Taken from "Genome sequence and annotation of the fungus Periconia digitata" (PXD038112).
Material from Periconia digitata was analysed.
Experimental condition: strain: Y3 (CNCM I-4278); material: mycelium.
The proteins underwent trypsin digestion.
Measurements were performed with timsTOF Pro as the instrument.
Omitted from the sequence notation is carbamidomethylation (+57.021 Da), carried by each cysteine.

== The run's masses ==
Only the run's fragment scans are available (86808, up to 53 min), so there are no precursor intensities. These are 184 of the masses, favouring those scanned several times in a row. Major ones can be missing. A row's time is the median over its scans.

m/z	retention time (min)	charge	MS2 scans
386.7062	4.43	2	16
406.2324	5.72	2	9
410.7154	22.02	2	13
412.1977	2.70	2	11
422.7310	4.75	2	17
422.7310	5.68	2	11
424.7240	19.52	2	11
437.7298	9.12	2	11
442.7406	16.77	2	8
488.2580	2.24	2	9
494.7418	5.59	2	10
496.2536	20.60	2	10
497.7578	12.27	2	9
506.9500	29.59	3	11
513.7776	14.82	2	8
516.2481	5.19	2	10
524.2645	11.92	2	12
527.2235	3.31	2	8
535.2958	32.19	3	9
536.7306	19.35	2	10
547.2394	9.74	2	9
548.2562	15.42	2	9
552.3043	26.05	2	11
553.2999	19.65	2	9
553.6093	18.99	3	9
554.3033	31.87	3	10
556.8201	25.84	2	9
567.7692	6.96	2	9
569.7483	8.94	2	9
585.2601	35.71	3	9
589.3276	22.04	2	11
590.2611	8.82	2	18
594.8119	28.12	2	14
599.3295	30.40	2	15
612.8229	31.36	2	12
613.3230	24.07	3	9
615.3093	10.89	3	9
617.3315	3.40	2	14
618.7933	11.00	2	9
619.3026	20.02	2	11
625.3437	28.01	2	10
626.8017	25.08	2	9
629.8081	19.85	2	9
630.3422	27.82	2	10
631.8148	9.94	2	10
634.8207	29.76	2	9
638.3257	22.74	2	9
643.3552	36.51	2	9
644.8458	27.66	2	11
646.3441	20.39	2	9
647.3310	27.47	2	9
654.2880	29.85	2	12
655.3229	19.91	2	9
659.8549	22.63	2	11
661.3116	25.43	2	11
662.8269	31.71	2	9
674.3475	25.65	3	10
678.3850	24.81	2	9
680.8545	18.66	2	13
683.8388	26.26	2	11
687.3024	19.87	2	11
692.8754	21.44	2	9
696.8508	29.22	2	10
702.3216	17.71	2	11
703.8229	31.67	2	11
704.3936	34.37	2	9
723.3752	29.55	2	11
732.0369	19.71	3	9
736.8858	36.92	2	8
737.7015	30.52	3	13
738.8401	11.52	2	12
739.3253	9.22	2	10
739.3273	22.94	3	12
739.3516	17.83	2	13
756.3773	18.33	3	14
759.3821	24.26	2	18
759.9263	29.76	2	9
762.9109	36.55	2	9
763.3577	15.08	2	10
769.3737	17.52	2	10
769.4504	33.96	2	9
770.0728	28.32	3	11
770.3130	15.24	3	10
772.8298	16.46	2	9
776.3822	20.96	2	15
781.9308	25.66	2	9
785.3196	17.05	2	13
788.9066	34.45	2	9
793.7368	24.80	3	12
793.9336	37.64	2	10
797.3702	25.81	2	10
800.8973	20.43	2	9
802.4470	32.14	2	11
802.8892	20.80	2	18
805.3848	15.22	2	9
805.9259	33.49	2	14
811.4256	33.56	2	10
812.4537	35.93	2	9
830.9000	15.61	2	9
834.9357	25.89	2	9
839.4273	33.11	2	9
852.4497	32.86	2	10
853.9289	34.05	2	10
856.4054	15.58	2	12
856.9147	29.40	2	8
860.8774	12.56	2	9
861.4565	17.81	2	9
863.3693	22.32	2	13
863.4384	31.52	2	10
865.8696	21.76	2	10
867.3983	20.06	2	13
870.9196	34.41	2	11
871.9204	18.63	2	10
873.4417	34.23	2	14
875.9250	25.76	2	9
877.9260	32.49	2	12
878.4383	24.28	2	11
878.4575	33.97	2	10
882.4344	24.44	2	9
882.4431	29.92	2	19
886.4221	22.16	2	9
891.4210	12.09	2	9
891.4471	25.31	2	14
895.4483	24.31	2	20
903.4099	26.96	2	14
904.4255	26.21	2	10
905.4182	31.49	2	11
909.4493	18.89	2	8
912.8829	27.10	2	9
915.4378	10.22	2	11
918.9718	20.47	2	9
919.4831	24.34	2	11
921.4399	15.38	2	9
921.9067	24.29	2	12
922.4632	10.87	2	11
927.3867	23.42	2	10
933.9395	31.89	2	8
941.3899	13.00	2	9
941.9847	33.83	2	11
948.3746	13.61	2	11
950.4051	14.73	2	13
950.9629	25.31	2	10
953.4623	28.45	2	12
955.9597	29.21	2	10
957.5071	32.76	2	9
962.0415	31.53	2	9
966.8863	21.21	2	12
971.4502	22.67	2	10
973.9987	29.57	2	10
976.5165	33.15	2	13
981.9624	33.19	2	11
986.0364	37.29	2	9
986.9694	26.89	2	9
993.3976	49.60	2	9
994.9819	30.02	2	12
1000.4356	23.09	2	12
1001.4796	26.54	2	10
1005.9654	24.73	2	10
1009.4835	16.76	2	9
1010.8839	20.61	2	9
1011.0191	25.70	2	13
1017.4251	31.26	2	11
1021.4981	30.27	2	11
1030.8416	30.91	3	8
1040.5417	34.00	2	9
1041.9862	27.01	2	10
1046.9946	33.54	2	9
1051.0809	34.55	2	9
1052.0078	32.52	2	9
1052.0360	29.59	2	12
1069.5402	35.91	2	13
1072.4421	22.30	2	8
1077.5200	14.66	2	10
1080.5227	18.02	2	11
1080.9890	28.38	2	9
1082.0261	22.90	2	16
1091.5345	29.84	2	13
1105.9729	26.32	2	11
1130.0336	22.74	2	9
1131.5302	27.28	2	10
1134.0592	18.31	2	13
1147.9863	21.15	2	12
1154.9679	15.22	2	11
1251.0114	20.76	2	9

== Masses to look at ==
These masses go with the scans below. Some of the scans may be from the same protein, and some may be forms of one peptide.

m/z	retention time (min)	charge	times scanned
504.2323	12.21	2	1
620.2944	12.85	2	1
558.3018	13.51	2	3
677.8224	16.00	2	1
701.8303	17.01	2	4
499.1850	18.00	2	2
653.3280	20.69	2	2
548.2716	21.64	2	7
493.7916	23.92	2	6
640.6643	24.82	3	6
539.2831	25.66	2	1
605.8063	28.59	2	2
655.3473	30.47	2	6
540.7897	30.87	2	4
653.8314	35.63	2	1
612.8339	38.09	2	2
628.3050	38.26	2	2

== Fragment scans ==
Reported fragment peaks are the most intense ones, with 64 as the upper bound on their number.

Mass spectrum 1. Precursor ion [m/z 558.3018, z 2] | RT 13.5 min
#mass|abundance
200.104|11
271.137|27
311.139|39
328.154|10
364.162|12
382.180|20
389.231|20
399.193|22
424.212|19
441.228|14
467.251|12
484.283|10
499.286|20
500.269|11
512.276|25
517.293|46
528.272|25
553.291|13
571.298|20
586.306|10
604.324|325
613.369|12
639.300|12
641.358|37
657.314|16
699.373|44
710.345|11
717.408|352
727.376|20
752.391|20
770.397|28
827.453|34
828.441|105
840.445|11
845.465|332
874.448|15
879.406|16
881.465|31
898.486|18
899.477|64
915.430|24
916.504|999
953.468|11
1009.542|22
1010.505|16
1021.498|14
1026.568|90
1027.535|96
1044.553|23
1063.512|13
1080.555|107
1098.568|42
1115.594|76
Ion assignments: y(3) +LEK 389.231, y(4) +Q 517.293, y(5) +S 604.324, y(6) +L 717.408, y(7) +Q 845.465, y(8) +A 916.504, y(9) +Q 1044.553, b(2) +AQ 200.104, b(3) +A 271.137, b(4) +Q 399.193, b(5) +L 512.276, b(7) +SQ 727.376, b(8) +L 840.445, y(4)-H2O 499.286, y(4)-NH3 500.269, y(5)-H2O 586.306, y(7)-H2O 827.453, y(7)-NH3 828.441, y(8)-H2O 898.486, y(8)-NH3 899.477, y(9)-H2O 1026.568, y(9)-NH3 1027.535, b(7)-NH3 710.345, a(5) 484.283, a(7) 699.373, prec 1115.594
Ranking:
1. AQAQLSQLEK (secure)

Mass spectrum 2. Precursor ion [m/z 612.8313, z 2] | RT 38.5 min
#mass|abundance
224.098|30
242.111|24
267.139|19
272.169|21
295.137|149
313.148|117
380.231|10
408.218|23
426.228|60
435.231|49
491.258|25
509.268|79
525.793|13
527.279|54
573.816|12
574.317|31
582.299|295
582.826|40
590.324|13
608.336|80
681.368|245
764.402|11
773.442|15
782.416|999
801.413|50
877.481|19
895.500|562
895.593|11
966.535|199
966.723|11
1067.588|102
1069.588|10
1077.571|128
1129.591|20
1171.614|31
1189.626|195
Ion assignments: no ion series assigned
Ranking: no confident match

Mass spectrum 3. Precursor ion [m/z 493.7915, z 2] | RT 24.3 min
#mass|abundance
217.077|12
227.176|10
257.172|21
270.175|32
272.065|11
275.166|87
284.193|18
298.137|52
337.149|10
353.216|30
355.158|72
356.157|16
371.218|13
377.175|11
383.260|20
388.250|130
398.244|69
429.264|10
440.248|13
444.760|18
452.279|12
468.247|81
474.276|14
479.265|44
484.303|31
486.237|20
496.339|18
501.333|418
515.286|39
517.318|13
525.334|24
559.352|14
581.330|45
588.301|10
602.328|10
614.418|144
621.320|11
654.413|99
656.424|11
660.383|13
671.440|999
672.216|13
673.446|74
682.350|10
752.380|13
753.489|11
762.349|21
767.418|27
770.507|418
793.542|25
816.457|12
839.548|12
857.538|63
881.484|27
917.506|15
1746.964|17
Ion assignments: y(2) +QK 275.166, y(3) +L 388.250, y(4) +I 501.333, y(5) +L 614.418, y(6) +G 671.440, y(7) +V 770.507, y(8) +S 857.538, b(2) +ES 217.077, y(4)-NH3 484.303, y(6)-NH3 654.413, b(3)-H2O 298.137, b(4)-H2O 355.158, b(6)-H2O 581.330, internal GLI 284.193, internal VGLI 383.260
Ranking:
1. ESVGLILQK (secure)

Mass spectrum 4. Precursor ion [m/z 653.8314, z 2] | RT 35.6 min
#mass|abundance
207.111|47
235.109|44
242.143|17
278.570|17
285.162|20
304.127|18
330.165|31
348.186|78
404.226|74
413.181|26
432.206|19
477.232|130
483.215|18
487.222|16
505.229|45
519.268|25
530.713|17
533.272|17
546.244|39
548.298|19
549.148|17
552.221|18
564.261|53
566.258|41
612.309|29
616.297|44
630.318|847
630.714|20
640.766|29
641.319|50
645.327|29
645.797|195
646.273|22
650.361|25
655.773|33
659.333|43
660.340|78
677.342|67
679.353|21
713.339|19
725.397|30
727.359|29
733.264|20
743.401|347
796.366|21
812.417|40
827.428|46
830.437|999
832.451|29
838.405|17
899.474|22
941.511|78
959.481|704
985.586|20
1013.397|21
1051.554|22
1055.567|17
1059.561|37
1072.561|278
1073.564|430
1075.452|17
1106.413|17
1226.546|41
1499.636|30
Ion assignments: y(3) +WAK 404.226, y(4) +E 533.272, y(5) +P 630.318, y(6) +I 743.401, y(7) +S 830.437, y(8) +E 959.481, y(9) +L 1072.561, b(2) +SF 235.109, b(3) +L 348.186, b(4) +E 477.232, b(5) +S 564.261, b(6) +I 677.342, y(5)-H2O 612.309, y(6)-H2O 725.397, y(7)-H2O 812.417, b(5)-H2O 546.244, b(6)-H2O 659.333, a(2) 207.111, prec-NH3 2+ 645.327, internal LES 330.165, internal PEW 413.181
Ranking:
1. SFLESIPEWAK (secure)

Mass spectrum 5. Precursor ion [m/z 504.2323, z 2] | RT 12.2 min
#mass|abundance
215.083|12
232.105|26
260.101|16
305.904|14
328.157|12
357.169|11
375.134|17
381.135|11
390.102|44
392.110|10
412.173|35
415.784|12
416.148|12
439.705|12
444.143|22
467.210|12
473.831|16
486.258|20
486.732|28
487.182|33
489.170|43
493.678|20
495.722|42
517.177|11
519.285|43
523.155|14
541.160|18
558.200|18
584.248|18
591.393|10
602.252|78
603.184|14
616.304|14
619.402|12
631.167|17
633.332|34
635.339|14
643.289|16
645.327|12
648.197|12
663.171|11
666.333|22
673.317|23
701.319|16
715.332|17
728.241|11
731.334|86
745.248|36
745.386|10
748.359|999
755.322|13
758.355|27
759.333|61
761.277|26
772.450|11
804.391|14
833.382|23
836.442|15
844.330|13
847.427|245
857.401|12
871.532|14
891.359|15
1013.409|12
Ion assignments: y(4) 519.285, y(5) +N 633.332, y(6) +D 748.359, y(7) +V 847.427, b(2) +CV 260.101, b(3) +D 375.134, b(4) +N 489.170, y(5)-NH3 616.304, y(6)-NH3 731.334, b(7)-NH3 844.330, prec-NH3 2+ 495.722, internal DNC 390.102
Ranking:
1. CVDNCLVK (secure)

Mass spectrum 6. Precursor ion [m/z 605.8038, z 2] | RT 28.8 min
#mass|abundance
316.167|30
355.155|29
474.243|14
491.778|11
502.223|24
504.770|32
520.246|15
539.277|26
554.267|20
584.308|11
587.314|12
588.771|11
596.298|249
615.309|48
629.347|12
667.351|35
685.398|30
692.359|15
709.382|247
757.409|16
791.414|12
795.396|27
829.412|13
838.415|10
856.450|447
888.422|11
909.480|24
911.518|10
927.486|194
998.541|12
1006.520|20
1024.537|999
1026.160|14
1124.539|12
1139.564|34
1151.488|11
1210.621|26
Ion assignments: y(5) 539.277, y(6) +G 596.298, y(7) +I 709.382, y(8) +F 856.450, y(9) +A 927.486, y(10) +P 1024.537, y(11) +D 1139.564, b(4) 355.155, b(5) +F 502.223, b(6) +I 615.309, y(7)-NH3 692.359, y(9)-H2O 909.480, y(10)-H2O 1006.520, b(9)-H2O 888.422, a(6) 587.314
Ranking:
1. ADPAFIGFSASK (secure)

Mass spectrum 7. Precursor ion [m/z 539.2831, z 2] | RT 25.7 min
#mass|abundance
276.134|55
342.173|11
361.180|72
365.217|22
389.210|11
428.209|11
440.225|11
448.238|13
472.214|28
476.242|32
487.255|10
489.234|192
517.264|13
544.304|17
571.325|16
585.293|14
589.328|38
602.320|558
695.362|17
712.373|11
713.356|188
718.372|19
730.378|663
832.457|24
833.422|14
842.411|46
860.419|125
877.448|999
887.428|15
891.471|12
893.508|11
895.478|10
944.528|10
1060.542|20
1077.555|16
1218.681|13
Ion assignments: y(3) +GER 361.180, y(4) +Q 489.234, y(5) +L 602.320, y(6) +Q 730.378, y(7) +F 877.448, b(4) 476.242, b(5) +L 589.328, y(4)-NH3 472.214, y(5)-NH3 585.293, y(6)-H2O 712.373, y(6)-NH3 713.356, y(7)-NH3 860.419, y(8)-NH3 2+ 487.255, b(5)-H2O 571.325, prec 1077.555, internal FQ 276.134, internal LQGE 428.209
Ranking:
1. SLFQLQGER (secure)

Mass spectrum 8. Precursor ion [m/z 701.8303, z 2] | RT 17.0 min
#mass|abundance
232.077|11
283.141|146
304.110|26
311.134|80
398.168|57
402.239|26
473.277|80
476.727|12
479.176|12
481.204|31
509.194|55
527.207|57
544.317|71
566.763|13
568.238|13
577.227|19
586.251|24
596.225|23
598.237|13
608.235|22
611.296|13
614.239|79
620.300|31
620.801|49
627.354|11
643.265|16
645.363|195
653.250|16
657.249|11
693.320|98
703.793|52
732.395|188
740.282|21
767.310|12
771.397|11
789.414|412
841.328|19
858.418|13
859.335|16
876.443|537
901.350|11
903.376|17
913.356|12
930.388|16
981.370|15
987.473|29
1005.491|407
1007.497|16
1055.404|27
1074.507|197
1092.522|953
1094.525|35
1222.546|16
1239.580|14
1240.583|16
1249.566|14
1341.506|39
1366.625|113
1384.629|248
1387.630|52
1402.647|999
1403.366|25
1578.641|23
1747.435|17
Ion assignments: y(3) +NLR 402.239, y(4) +A 473.277, y(5) +A 544.317, y(6) +T 645.363, y(7) +S 732.395, y(8) +G 789.414, y(9) +S 876.443, y(10) +E 1005.491, y(11) +S 1092.522, y(12) +F 1239.580, y(12) 2+ 620.300, b(2) +YF 311.134, b(3) +S 398.168, b(4) +E 527.207, b(5) +S 614.239, b(8) +GST 859.335, b(9) +A 930.388, y(6)-H2O 627.354, y(8)-H2O 771.397, y(9)-H2O 858.418, y(10)-H2O 987.473, y(11)-H2O 1074.507, y(12)-NH3 1222.546, y(12)-H2O 2+ 611.296, b(4)-H2O 509.194, b(5)-H2O 596.225, b(6)-H2O 653.250, b(7)-H2O 740.282, b(8)-H2O 841.328, a(2) 283.141, prec-NH3 2+ 693.320, prec 1402.647, internal SES 304.110, y(12) iso1 1240.583
Ranking:
1. YFSESGSTAANLR (secure)

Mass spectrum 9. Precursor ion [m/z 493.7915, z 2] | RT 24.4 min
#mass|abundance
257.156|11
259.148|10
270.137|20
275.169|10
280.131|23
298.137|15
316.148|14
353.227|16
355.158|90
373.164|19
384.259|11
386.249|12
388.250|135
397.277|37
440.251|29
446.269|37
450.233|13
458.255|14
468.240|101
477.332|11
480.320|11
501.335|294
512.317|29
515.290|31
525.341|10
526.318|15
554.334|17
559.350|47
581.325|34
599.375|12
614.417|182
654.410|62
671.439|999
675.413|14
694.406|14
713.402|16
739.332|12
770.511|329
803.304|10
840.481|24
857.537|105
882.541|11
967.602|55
Same precursor as scan 3 and at about the same time. The peaks in common include that scan's y(2), y(3), y(4), y(5), y(6), y(7) and y(8).
Ion assignments: y(2) +QK 275.169, y(3) +L 388.250, y(4) +I 501.335, y(5) +L 614.417, y(6) +G 671.439, y(7) +V 770.511, y(8) +S 857.537, b(3) +ESV 316.148, b(4) +G 373.164, b(8) 840.481, y(2)-H2O 257.156, y(6)-NH3 654.410, b(3)-H2O 298.137, b(4)-H2O 355.158, b(5)-H2O 468.240, b(6)-H2O 581.325, b(7)-H2O 694.406, internal GLIL 397.277
Ranking:
1. ESVGLILQK (secure)

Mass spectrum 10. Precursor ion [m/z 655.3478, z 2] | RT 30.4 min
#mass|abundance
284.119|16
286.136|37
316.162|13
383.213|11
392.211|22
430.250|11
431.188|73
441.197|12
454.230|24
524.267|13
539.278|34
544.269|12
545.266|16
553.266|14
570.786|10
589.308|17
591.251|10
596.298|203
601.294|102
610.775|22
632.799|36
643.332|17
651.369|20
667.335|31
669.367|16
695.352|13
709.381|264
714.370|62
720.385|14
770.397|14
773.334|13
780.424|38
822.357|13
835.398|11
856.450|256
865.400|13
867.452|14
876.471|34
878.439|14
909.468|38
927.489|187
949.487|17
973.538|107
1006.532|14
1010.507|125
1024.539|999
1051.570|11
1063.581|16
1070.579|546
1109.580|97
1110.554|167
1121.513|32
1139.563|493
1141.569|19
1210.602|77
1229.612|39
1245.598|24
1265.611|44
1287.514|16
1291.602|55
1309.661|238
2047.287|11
Relative to scan 6, this peptide measures about 99.09 Da heavier. Recurring here: scan 6's y(5), y(6), y(7), y(8), y(9), y(10) and y(11).
Ion assignments: y(4) 392.211, y(5) +F 539.278, y(6) +G 596.298, y(7) +I 709.381, y(8) +F 856.450, y(9) +A 927.489, y(10) +P 1024.539, y(11) +D 1139.563, y(12) +A 1210.602, b(3) +VAD 286.136, b(5) +PA 454.230, b(6) +F 601.294, b(7) +I 714.370, y(9)-H2O 909.468, y(10)-H2O 1006.532, prec 1309.661, internal PAF 316.162, internal DPAF 431.188
Ranking:
1. VADPAFIGFSASK (probable)

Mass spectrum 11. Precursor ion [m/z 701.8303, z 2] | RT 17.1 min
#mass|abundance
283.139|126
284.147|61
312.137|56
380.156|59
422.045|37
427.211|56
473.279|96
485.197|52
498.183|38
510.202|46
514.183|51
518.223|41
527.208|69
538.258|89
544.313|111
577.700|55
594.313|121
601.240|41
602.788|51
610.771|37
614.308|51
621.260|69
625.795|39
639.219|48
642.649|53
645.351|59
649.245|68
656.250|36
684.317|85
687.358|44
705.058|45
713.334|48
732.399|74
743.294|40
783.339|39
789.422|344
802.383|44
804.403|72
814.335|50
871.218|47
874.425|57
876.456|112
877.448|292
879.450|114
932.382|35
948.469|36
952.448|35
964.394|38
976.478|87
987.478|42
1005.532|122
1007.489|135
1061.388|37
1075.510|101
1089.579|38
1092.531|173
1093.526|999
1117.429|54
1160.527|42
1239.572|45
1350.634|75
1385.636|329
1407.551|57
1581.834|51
The same precursor as scan 8 and at about the same time. Shared peaks include scan 8's b(4), y(4), y(5), y(7), y(8), y(9), y(11) and y(12).
Ion assignments: y(4) 473.279, y(5) +A 544.313, y(7) +ST 732.399, y(8) +G 789.422, y(9) +S 876.456, y(11) +SE 1092.531, y(12) +F 1239.572, b(4) 527.208, y(10)-H2O 987.478, y(11)-NH3 1075.510, y(11)-NH3 2+ 538.258, b(3)-H2O 380.156, a(2) 283.139
Ranking:
1. YFSESGSTAANLR (secure)

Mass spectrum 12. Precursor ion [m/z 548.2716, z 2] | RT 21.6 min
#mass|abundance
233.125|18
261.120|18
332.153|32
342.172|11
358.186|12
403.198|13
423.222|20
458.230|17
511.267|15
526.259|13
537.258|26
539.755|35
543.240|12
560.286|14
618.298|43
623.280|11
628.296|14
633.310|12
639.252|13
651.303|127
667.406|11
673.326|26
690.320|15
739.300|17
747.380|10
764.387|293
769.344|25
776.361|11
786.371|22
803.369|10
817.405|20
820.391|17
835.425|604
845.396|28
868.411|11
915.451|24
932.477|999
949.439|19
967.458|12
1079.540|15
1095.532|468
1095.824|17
Ion assignments: y(3) +FEK 423.222, y(4) +N 537.258, y(5) +N 651.303, y(6) +L 764.387, y(7) +A 835.425, y(8) +P 932.477, b(2) +YP 261.120, b(3) +A 332.153, b(6) +LNN 673.326, b(7) +F 820.391, b(8) +E 949.439, y(7)-H2O 817.405, y(8)-NH3 915.451, y(8)-NH3 2+ 458.230, b(7)-NH3 803.369, a(2) 233.125, prec-NH3 2+ 539.755, prec 1095.532, internal LNN 342.172
Ranking:
1. YPALNNFEK (secure)

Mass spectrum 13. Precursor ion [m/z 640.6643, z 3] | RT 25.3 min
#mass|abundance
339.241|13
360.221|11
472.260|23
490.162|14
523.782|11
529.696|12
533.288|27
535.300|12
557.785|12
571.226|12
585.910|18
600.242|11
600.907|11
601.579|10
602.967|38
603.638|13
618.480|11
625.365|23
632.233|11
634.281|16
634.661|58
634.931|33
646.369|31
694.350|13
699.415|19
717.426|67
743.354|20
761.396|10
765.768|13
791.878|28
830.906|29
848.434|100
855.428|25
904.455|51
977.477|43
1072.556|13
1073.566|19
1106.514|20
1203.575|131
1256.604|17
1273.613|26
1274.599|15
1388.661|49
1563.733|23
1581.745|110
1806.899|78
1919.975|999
Ion assignments: no ion series assigned
Ranking: not identified

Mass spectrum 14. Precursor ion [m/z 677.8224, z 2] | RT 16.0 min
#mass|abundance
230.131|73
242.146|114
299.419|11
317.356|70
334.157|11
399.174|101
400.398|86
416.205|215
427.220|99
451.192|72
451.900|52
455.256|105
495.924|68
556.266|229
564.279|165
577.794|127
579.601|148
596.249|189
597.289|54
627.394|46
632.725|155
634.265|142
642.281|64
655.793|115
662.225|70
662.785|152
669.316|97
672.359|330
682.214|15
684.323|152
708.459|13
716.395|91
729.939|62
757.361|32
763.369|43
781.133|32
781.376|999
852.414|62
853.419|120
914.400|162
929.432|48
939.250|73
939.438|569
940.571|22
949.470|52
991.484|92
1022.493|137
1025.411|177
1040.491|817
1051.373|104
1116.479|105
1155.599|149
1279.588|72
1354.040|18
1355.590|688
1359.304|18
Ion assignments: y(5) 597.289, y(6) +S 684.323, y(7) +P 781.376, y(8) +A 852.414, y(9) +S 939.438, y(10) +T 1040.491, b(4) 416.205, y(6)-NH3 2+ 334.157, y(7)-H2O 763.369, y(10)-H2O 1022.493, b(6)-H2O 556.266, b(10)-H2O 914.400, prec-NH3 2+ 669.316
Ranking:
1. SNITSAPSSSFTR (secure)

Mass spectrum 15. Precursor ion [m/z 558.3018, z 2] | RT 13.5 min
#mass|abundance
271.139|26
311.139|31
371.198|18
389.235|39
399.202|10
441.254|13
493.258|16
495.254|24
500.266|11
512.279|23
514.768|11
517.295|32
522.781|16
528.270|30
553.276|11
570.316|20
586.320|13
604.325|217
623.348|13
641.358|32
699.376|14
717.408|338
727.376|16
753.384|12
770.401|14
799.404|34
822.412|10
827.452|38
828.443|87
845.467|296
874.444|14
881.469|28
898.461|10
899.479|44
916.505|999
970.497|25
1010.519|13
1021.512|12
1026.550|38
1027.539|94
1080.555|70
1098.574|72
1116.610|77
Same precursor as scan 1 and at about the same time. The peaks in common include that scan's b(5), b(7), y(3), y(4), y(5), y(6), y(7) and y(8).
Ion assignments: y(3) +LEK 389.235, y(4) +Q 517.295, y(5) +S 604.325, y(6) +L 717.408, y(7) +Q 845.467, y(8) +A 916.505, y(9) 2+ +Q 522.781, b(3) +AQA 271.139, b(5) +QL 512.279, b(7) +SQ 727.376, y(4)-NH3 500.266, y(5)-H2O 586.320, y(7)-H2O 827.452, y(7)-NH3 828.443, y(8)-NH3 899.479, y(9)-H2O 1026.550, y(9)-NH3 1027.539, b(5)-NH3 495.254, a(7) 699.376
Ranking:
1. AQAQLSQLEK (secure)

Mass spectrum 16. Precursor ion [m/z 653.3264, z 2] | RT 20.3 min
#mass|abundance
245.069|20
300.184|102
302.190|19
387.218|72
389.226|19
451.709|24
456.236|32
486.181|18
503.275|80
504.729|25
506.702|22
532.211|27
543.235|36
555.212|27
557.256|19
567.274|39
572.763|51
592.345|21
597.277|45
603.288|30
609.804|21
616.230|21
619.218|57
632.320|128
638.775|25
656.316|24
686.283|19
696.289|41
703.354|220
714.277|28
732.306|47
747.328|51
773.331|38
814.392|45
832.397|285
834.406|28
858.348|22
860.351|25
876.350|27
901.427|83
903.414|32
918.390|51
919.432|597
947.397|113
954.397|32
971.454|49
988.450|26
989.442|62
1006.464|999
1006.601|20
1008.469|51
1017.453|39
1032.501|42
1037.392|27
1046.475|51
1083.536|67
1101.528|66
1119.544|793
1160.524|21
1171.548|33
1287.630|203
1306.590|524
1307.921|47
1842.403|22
Ion assignments: y(4) 503.275, y(5) +E 632.320, y(6) +A 703.354, y(7) +E 832.397, y(8) +S 919.432, y(9) +S 1006.464, y(10) +L 1119.544, y(11) 2+ +V 609.804, b(3) +SVL 300.184, b(4) +S 387.218, b(6) +SE 603.288, b(9) +AED 918.390, y(7)-H2O 814.392, y(8)-H2O 901.427, y(8)-NH3 2+ 451.709, y(9)-H2O 988.450, y(9)-NH3 989.442, y(10)-H2O 1101.528, b(5)-H2O 456.236, b(7)-H2O 656.316
Ranking:
1. SVLSSEAEDLQK (secure)

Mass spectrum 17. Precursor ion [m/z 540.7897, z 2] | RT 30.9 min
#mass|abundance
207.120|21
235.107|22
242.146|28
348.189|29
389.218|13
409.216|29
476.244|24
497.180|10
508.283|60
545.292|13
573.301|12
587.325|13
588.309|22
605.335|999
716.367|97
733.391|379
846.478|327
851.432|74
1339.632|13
Ion assignments: y(3) +FSR 409.216, y(4) +V 508.283, y(5) +P 605.335, y(6) +Q 733.391, y(7) +L 846.478, b(2) +SF 235.107, b(3) +L 348.189, b(4) +Q 476.244, b(5) +P 573.301, y(5)-H2O 587.325, y(5)-NH3 588.309, y(6)-NH3 716.367, internal LQ 242.146, internal FLQ 389.218
Ranking:
1. SFLQPVFSR (secure)

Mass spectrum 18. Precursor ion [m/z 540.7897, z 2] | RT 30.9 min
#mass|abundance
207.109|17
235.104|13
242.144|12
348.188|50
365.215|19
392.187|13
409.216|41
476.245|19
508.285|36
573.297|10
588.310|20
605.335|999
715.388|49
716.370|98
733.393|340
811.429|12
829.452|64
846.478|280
Same precursor as scan 17 and at about the same time. The peaks in common include scan 17's b(3), b(4), b(5), y(3), y(4), y(5), y(6) and y(7).
Ion assignments: y(3) +FSR 409.216, y(4) +V 508.285, y(5) +P 605.335, y(6) +Q 733.393, y(7) +L 846.478, b(2) +SF 235.104, b(3) +L 348.188, b(4) +Q 476.245, b(5) +P 573.297, y(3)-NH3 392.187, y(5)-NH3 588.310, y(6)-H2O 715.388, y(6)-NH3 716.370, y(7)-NH3 829.452, a(2) 207.109
Ranking:
1. SFLQPVFSR (secure)

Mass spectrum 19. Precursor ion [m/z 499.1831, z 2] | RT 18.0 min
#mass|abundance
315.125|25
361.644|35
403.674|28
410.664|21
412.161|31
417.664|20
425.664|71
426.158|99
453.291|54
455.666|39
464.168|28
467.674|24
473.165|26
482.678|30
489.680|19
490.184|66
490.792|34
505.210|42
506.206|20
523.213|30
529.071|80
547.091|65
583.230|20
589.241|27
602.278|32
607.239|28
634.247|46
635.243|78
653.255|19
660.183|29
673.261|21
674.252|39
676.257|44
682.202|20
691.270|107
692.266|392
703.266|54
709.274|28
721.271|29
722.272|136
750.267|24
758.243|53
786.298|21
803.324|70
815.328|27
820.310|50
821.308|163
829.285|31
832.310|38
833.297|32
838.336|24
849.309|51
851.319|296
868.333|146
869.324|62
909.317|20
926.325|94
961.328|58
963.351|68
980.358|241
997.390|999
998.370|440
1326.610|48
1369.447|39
Ion assignments: y(6) 758.243, y(7) +A 829.285, y(8) +P 926.325, b(6) 634.247, b(7) +S 721.271, b(7)-H2O 703.266, b(8)-H2O 832.310, prec-H2O 2+ 490.184
Ranking:
1. APAVIESEE, carrying an iron(III) ion in place of three protons (+52.911 Da) at an undetermined site (uncertain)

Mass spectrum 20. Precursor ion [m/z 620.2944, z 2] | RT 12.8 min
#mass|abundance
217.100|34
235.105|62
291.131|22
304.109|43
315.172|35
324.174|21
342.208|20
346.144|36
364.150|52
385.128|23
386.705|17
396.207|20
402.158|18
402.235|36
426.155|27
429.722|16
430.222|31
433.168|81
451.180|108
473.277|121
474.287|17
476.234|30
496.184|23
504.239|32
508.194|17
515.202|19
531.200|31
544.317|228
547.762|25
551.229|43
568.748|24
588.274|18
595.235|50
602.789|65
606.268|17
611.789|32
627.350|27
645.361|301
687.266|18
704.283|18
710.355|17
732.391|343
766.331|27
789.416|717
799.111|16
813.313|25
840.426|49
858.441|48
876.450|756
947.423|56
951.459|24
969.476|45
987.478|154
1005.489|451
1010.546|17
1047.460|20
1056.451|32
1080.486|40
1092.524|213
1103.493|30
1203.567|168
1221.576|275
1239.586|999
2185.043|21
Relative to scan 8, this peptide measures about 163.07 Da lighter. Recurring here: scan 8's y(4), y(5), y(6), y(7), y(8), y(9), y(10) and y(11).
Ion assignments: y(4) 473.277, y(5) +A 544.317, y(6) +T 645.361, y(7) +S 732.391, y(8) +G 789.416, y(9) +S 876.450, y(10) +E 1005.489, y(11) +S 1092.524, b(2) +FS 235.105, b(3) +E 364.150, b(4) +S 451.180, b(5) +G 508.194, b(6) +S 595.235, y(6)-H2O 627.350, y(8)-NH3 2+ 386.705, y(9)-H2O 858.441, y(9)-H2O 2+ 429.722, y(9)-NH3 2+ 430.222, y(10)-H2O 987.478, b(2)-H2O 217.100, b(3)-H2O 346.144, b(4)-H2O 433.168, b(11)-H2O 1047.460, prec-NH3 2+ 611.789, prec 1239.586
Ranking:
1. FSESGSTAANLR (secure)

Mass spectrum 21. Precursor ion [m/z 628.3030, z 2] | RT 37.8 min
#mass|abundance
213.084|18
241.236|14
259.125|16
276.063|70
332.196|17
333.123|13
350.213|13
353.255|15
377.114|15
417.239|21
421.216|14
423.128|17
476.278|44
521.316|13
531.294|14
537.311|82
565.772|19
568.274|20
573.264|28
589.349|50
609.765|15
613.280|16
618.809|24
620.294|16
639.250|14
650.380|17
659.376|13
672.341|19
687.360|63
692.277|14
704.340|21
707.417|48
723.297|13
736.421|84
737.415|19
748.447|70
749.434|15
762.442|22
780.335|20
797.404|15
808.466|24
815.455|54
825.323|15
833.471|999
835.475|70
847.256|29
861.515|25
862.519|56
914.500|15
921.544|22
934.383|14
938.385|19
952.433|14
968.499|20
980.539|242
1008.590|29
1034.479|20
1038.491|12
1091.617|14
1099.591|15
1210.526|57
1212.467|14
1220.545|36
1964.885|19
Ion assignments: y(5) 589.349, y(6) +F 736.421, y(7) +P 833.471, y(7) 2+ 417.239, y(8) +F 980.539, b(2) +DC 276.063, b(3) +F 423.128, b(6) +PFL 780.335, y(2)-NH3 259.125, y(7)-H2O 815.455
Ranking:
1. DCFPFLSLEK (secure)

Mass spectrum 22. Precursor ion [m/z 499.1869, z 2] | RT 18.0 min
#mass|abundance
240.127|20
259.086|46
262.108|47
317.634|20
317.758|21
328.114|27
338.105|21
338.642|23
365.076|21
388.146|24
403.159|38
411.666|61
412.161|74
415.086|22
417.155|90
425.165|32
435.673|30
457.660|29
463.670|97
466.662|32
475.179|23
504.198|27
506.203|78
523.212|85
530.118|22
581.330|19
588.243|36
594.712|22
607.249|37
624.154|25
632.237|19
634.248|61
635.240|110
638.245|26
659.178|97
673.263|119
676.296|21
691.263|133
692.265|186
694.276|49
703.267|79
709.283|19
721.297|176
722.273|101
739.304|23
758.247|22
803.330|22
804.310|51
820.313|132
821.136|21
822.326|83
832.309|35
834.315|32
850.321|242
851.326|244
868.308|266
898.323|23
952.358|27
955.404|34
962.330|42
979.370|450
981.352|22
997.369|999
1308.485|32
Ion assignments: y(5) 659.178, y(6) +V 758.247, b(6) 634.248, b(8) +SE 850.321, b(7)-H2O 703.267, b(8)-H2O 832.309, a(8) 822.326, prec 997.369, b(8) iso1 851.326
Ranking:
1. APAVIESEE with an iron(III) ion in place of three protons (+52.911 Da); the site is not settled (uncertain)

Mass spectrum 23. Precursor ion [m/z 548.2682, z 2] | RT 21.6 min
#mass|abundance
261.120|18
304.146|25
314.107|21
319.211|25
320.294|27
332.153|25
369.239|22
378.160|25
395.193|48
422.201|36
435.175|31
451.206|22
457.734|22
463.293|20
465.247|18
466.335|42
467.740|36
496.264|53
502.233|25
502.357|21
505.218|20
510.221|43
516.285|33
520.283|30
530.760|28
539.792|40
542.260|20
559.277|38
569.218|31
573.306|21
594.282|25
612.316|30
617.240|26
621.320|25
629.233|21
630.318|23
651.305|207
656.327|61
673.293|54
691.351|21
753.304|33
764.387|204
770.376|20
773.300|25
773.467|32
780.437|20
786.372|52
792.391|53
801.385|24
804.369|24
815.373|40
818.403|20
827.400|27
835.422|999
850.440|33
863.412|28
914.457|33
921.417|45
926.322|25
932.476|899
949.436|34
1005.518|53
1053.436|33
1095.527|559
The same precursor as scan 12 and at about the same time. The peaks in common include that scan's b(2), b(3), b(8), y(5), y(6), y(7) and y(8).
Ion assignments: y(5) 651.305, y(6) +L 764.387, y(7) +A 835.422, y(8) +P 932.476, b(2) +YP 261.120, b(3) +A 332.153, b(5) +LN 559.277, b(8) +NFE 949.436, y(7)-NH3 818.403, y(8)-H2O 914.457, y(8)-H2O 2+ 457.734, b(5)-NH3 542.260
Ranking:
1. YPALNNFEK (secure)

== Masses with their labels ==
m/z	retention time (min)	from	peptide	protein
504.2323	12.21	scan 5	CVDNCLVK	UDP-N-acetylglucosamine diphosphorylase (A0A9W4XT37)
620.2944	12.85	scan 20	FSESGSTAANLR	Protein YOP1 (A0A9W4UFR1)
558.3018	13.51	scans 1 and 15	AQAQLSQLEK	Protein YOP1 (A0A9W4UFR1)
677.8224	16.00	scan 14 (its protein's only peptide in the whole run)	SNITSAPSSSFTR	LysM domain-containing protein (A0A9W4UJ28) (rests on one peptide)
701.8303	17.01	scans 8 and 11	YFSESGSTAANLR	Protein YOP1 (A0A9W4UFR1)
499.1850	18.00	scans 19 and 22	APAVIESEE with an iron(III) ion in place of three protons (+52.911 Da) (unlocalised) (only a guess)	UDP-N-acetylglucosamine diphosphorylase (A0A9W4XT37), if the peptide is right
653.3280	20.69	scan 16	SVLSSEAEDLQK	UDP-N-acetylglucosamine diphosphorylase (A0A9W4XT37)
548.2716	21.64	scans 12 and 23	YPALNNFEK	Protein YOP1 (A0A9W4UFR1)
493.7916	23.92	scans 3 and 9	ESVGLILQK	UDP-N-acetylglucosamine diphosphorylase (A0A9W4XT37)
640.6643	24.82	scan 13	unknown	-
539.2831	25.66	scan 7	SLFQLQGER	UDP-N-acetylglucosamine diphosphorylase (A0A9W4XT37)
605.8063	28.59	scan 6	ADPAFIGFSASK	UDP-N-acetylglucosamine diphosphorylase (A0A9W4XT37)
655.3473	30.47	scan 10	VADPAFIGFSASK	UDP-N-acetylglucosamine diphosphorylase (A0A9W4XT37)
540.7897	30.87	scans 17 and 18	SFLQPVFSR	Protein YOP1 (A0A9W4UFR1)
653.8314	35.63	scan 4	SFLESIPEWAK	UDP-N-acetylglucosamine diphosphorylase (A0A9W4XT37)
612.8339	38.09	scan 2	unknown	-
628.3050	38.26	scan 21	DCFPFLSLEK	UDP-N-acetylglucosamine diphosphorylase (A0A9W4XT37)

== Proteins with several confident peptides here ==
- Scans 1, 8, 11, 12, 15, 17, 18, 20 and 23: 5 peptides of Protein YOP1 (PDIGIT_LOCUS6518, A0A9W4UFR1). These scans cover residues 7-16, 21-29 and 138-159 of its 171 residues.
- Scans 3, 4, 5, 6, 7, 9, 10, 16 and 21: 8 peptides of UDP-N-acetylglucosamine diphosphorylase (PDIGIT_LOCUS12813, A0A9W4XT37). These scans cover residues 106-117, 162-170, 280-300, 316-324, 367-377 and 415-424 of its 512 residues. Scans 19 and 22 may belong here too.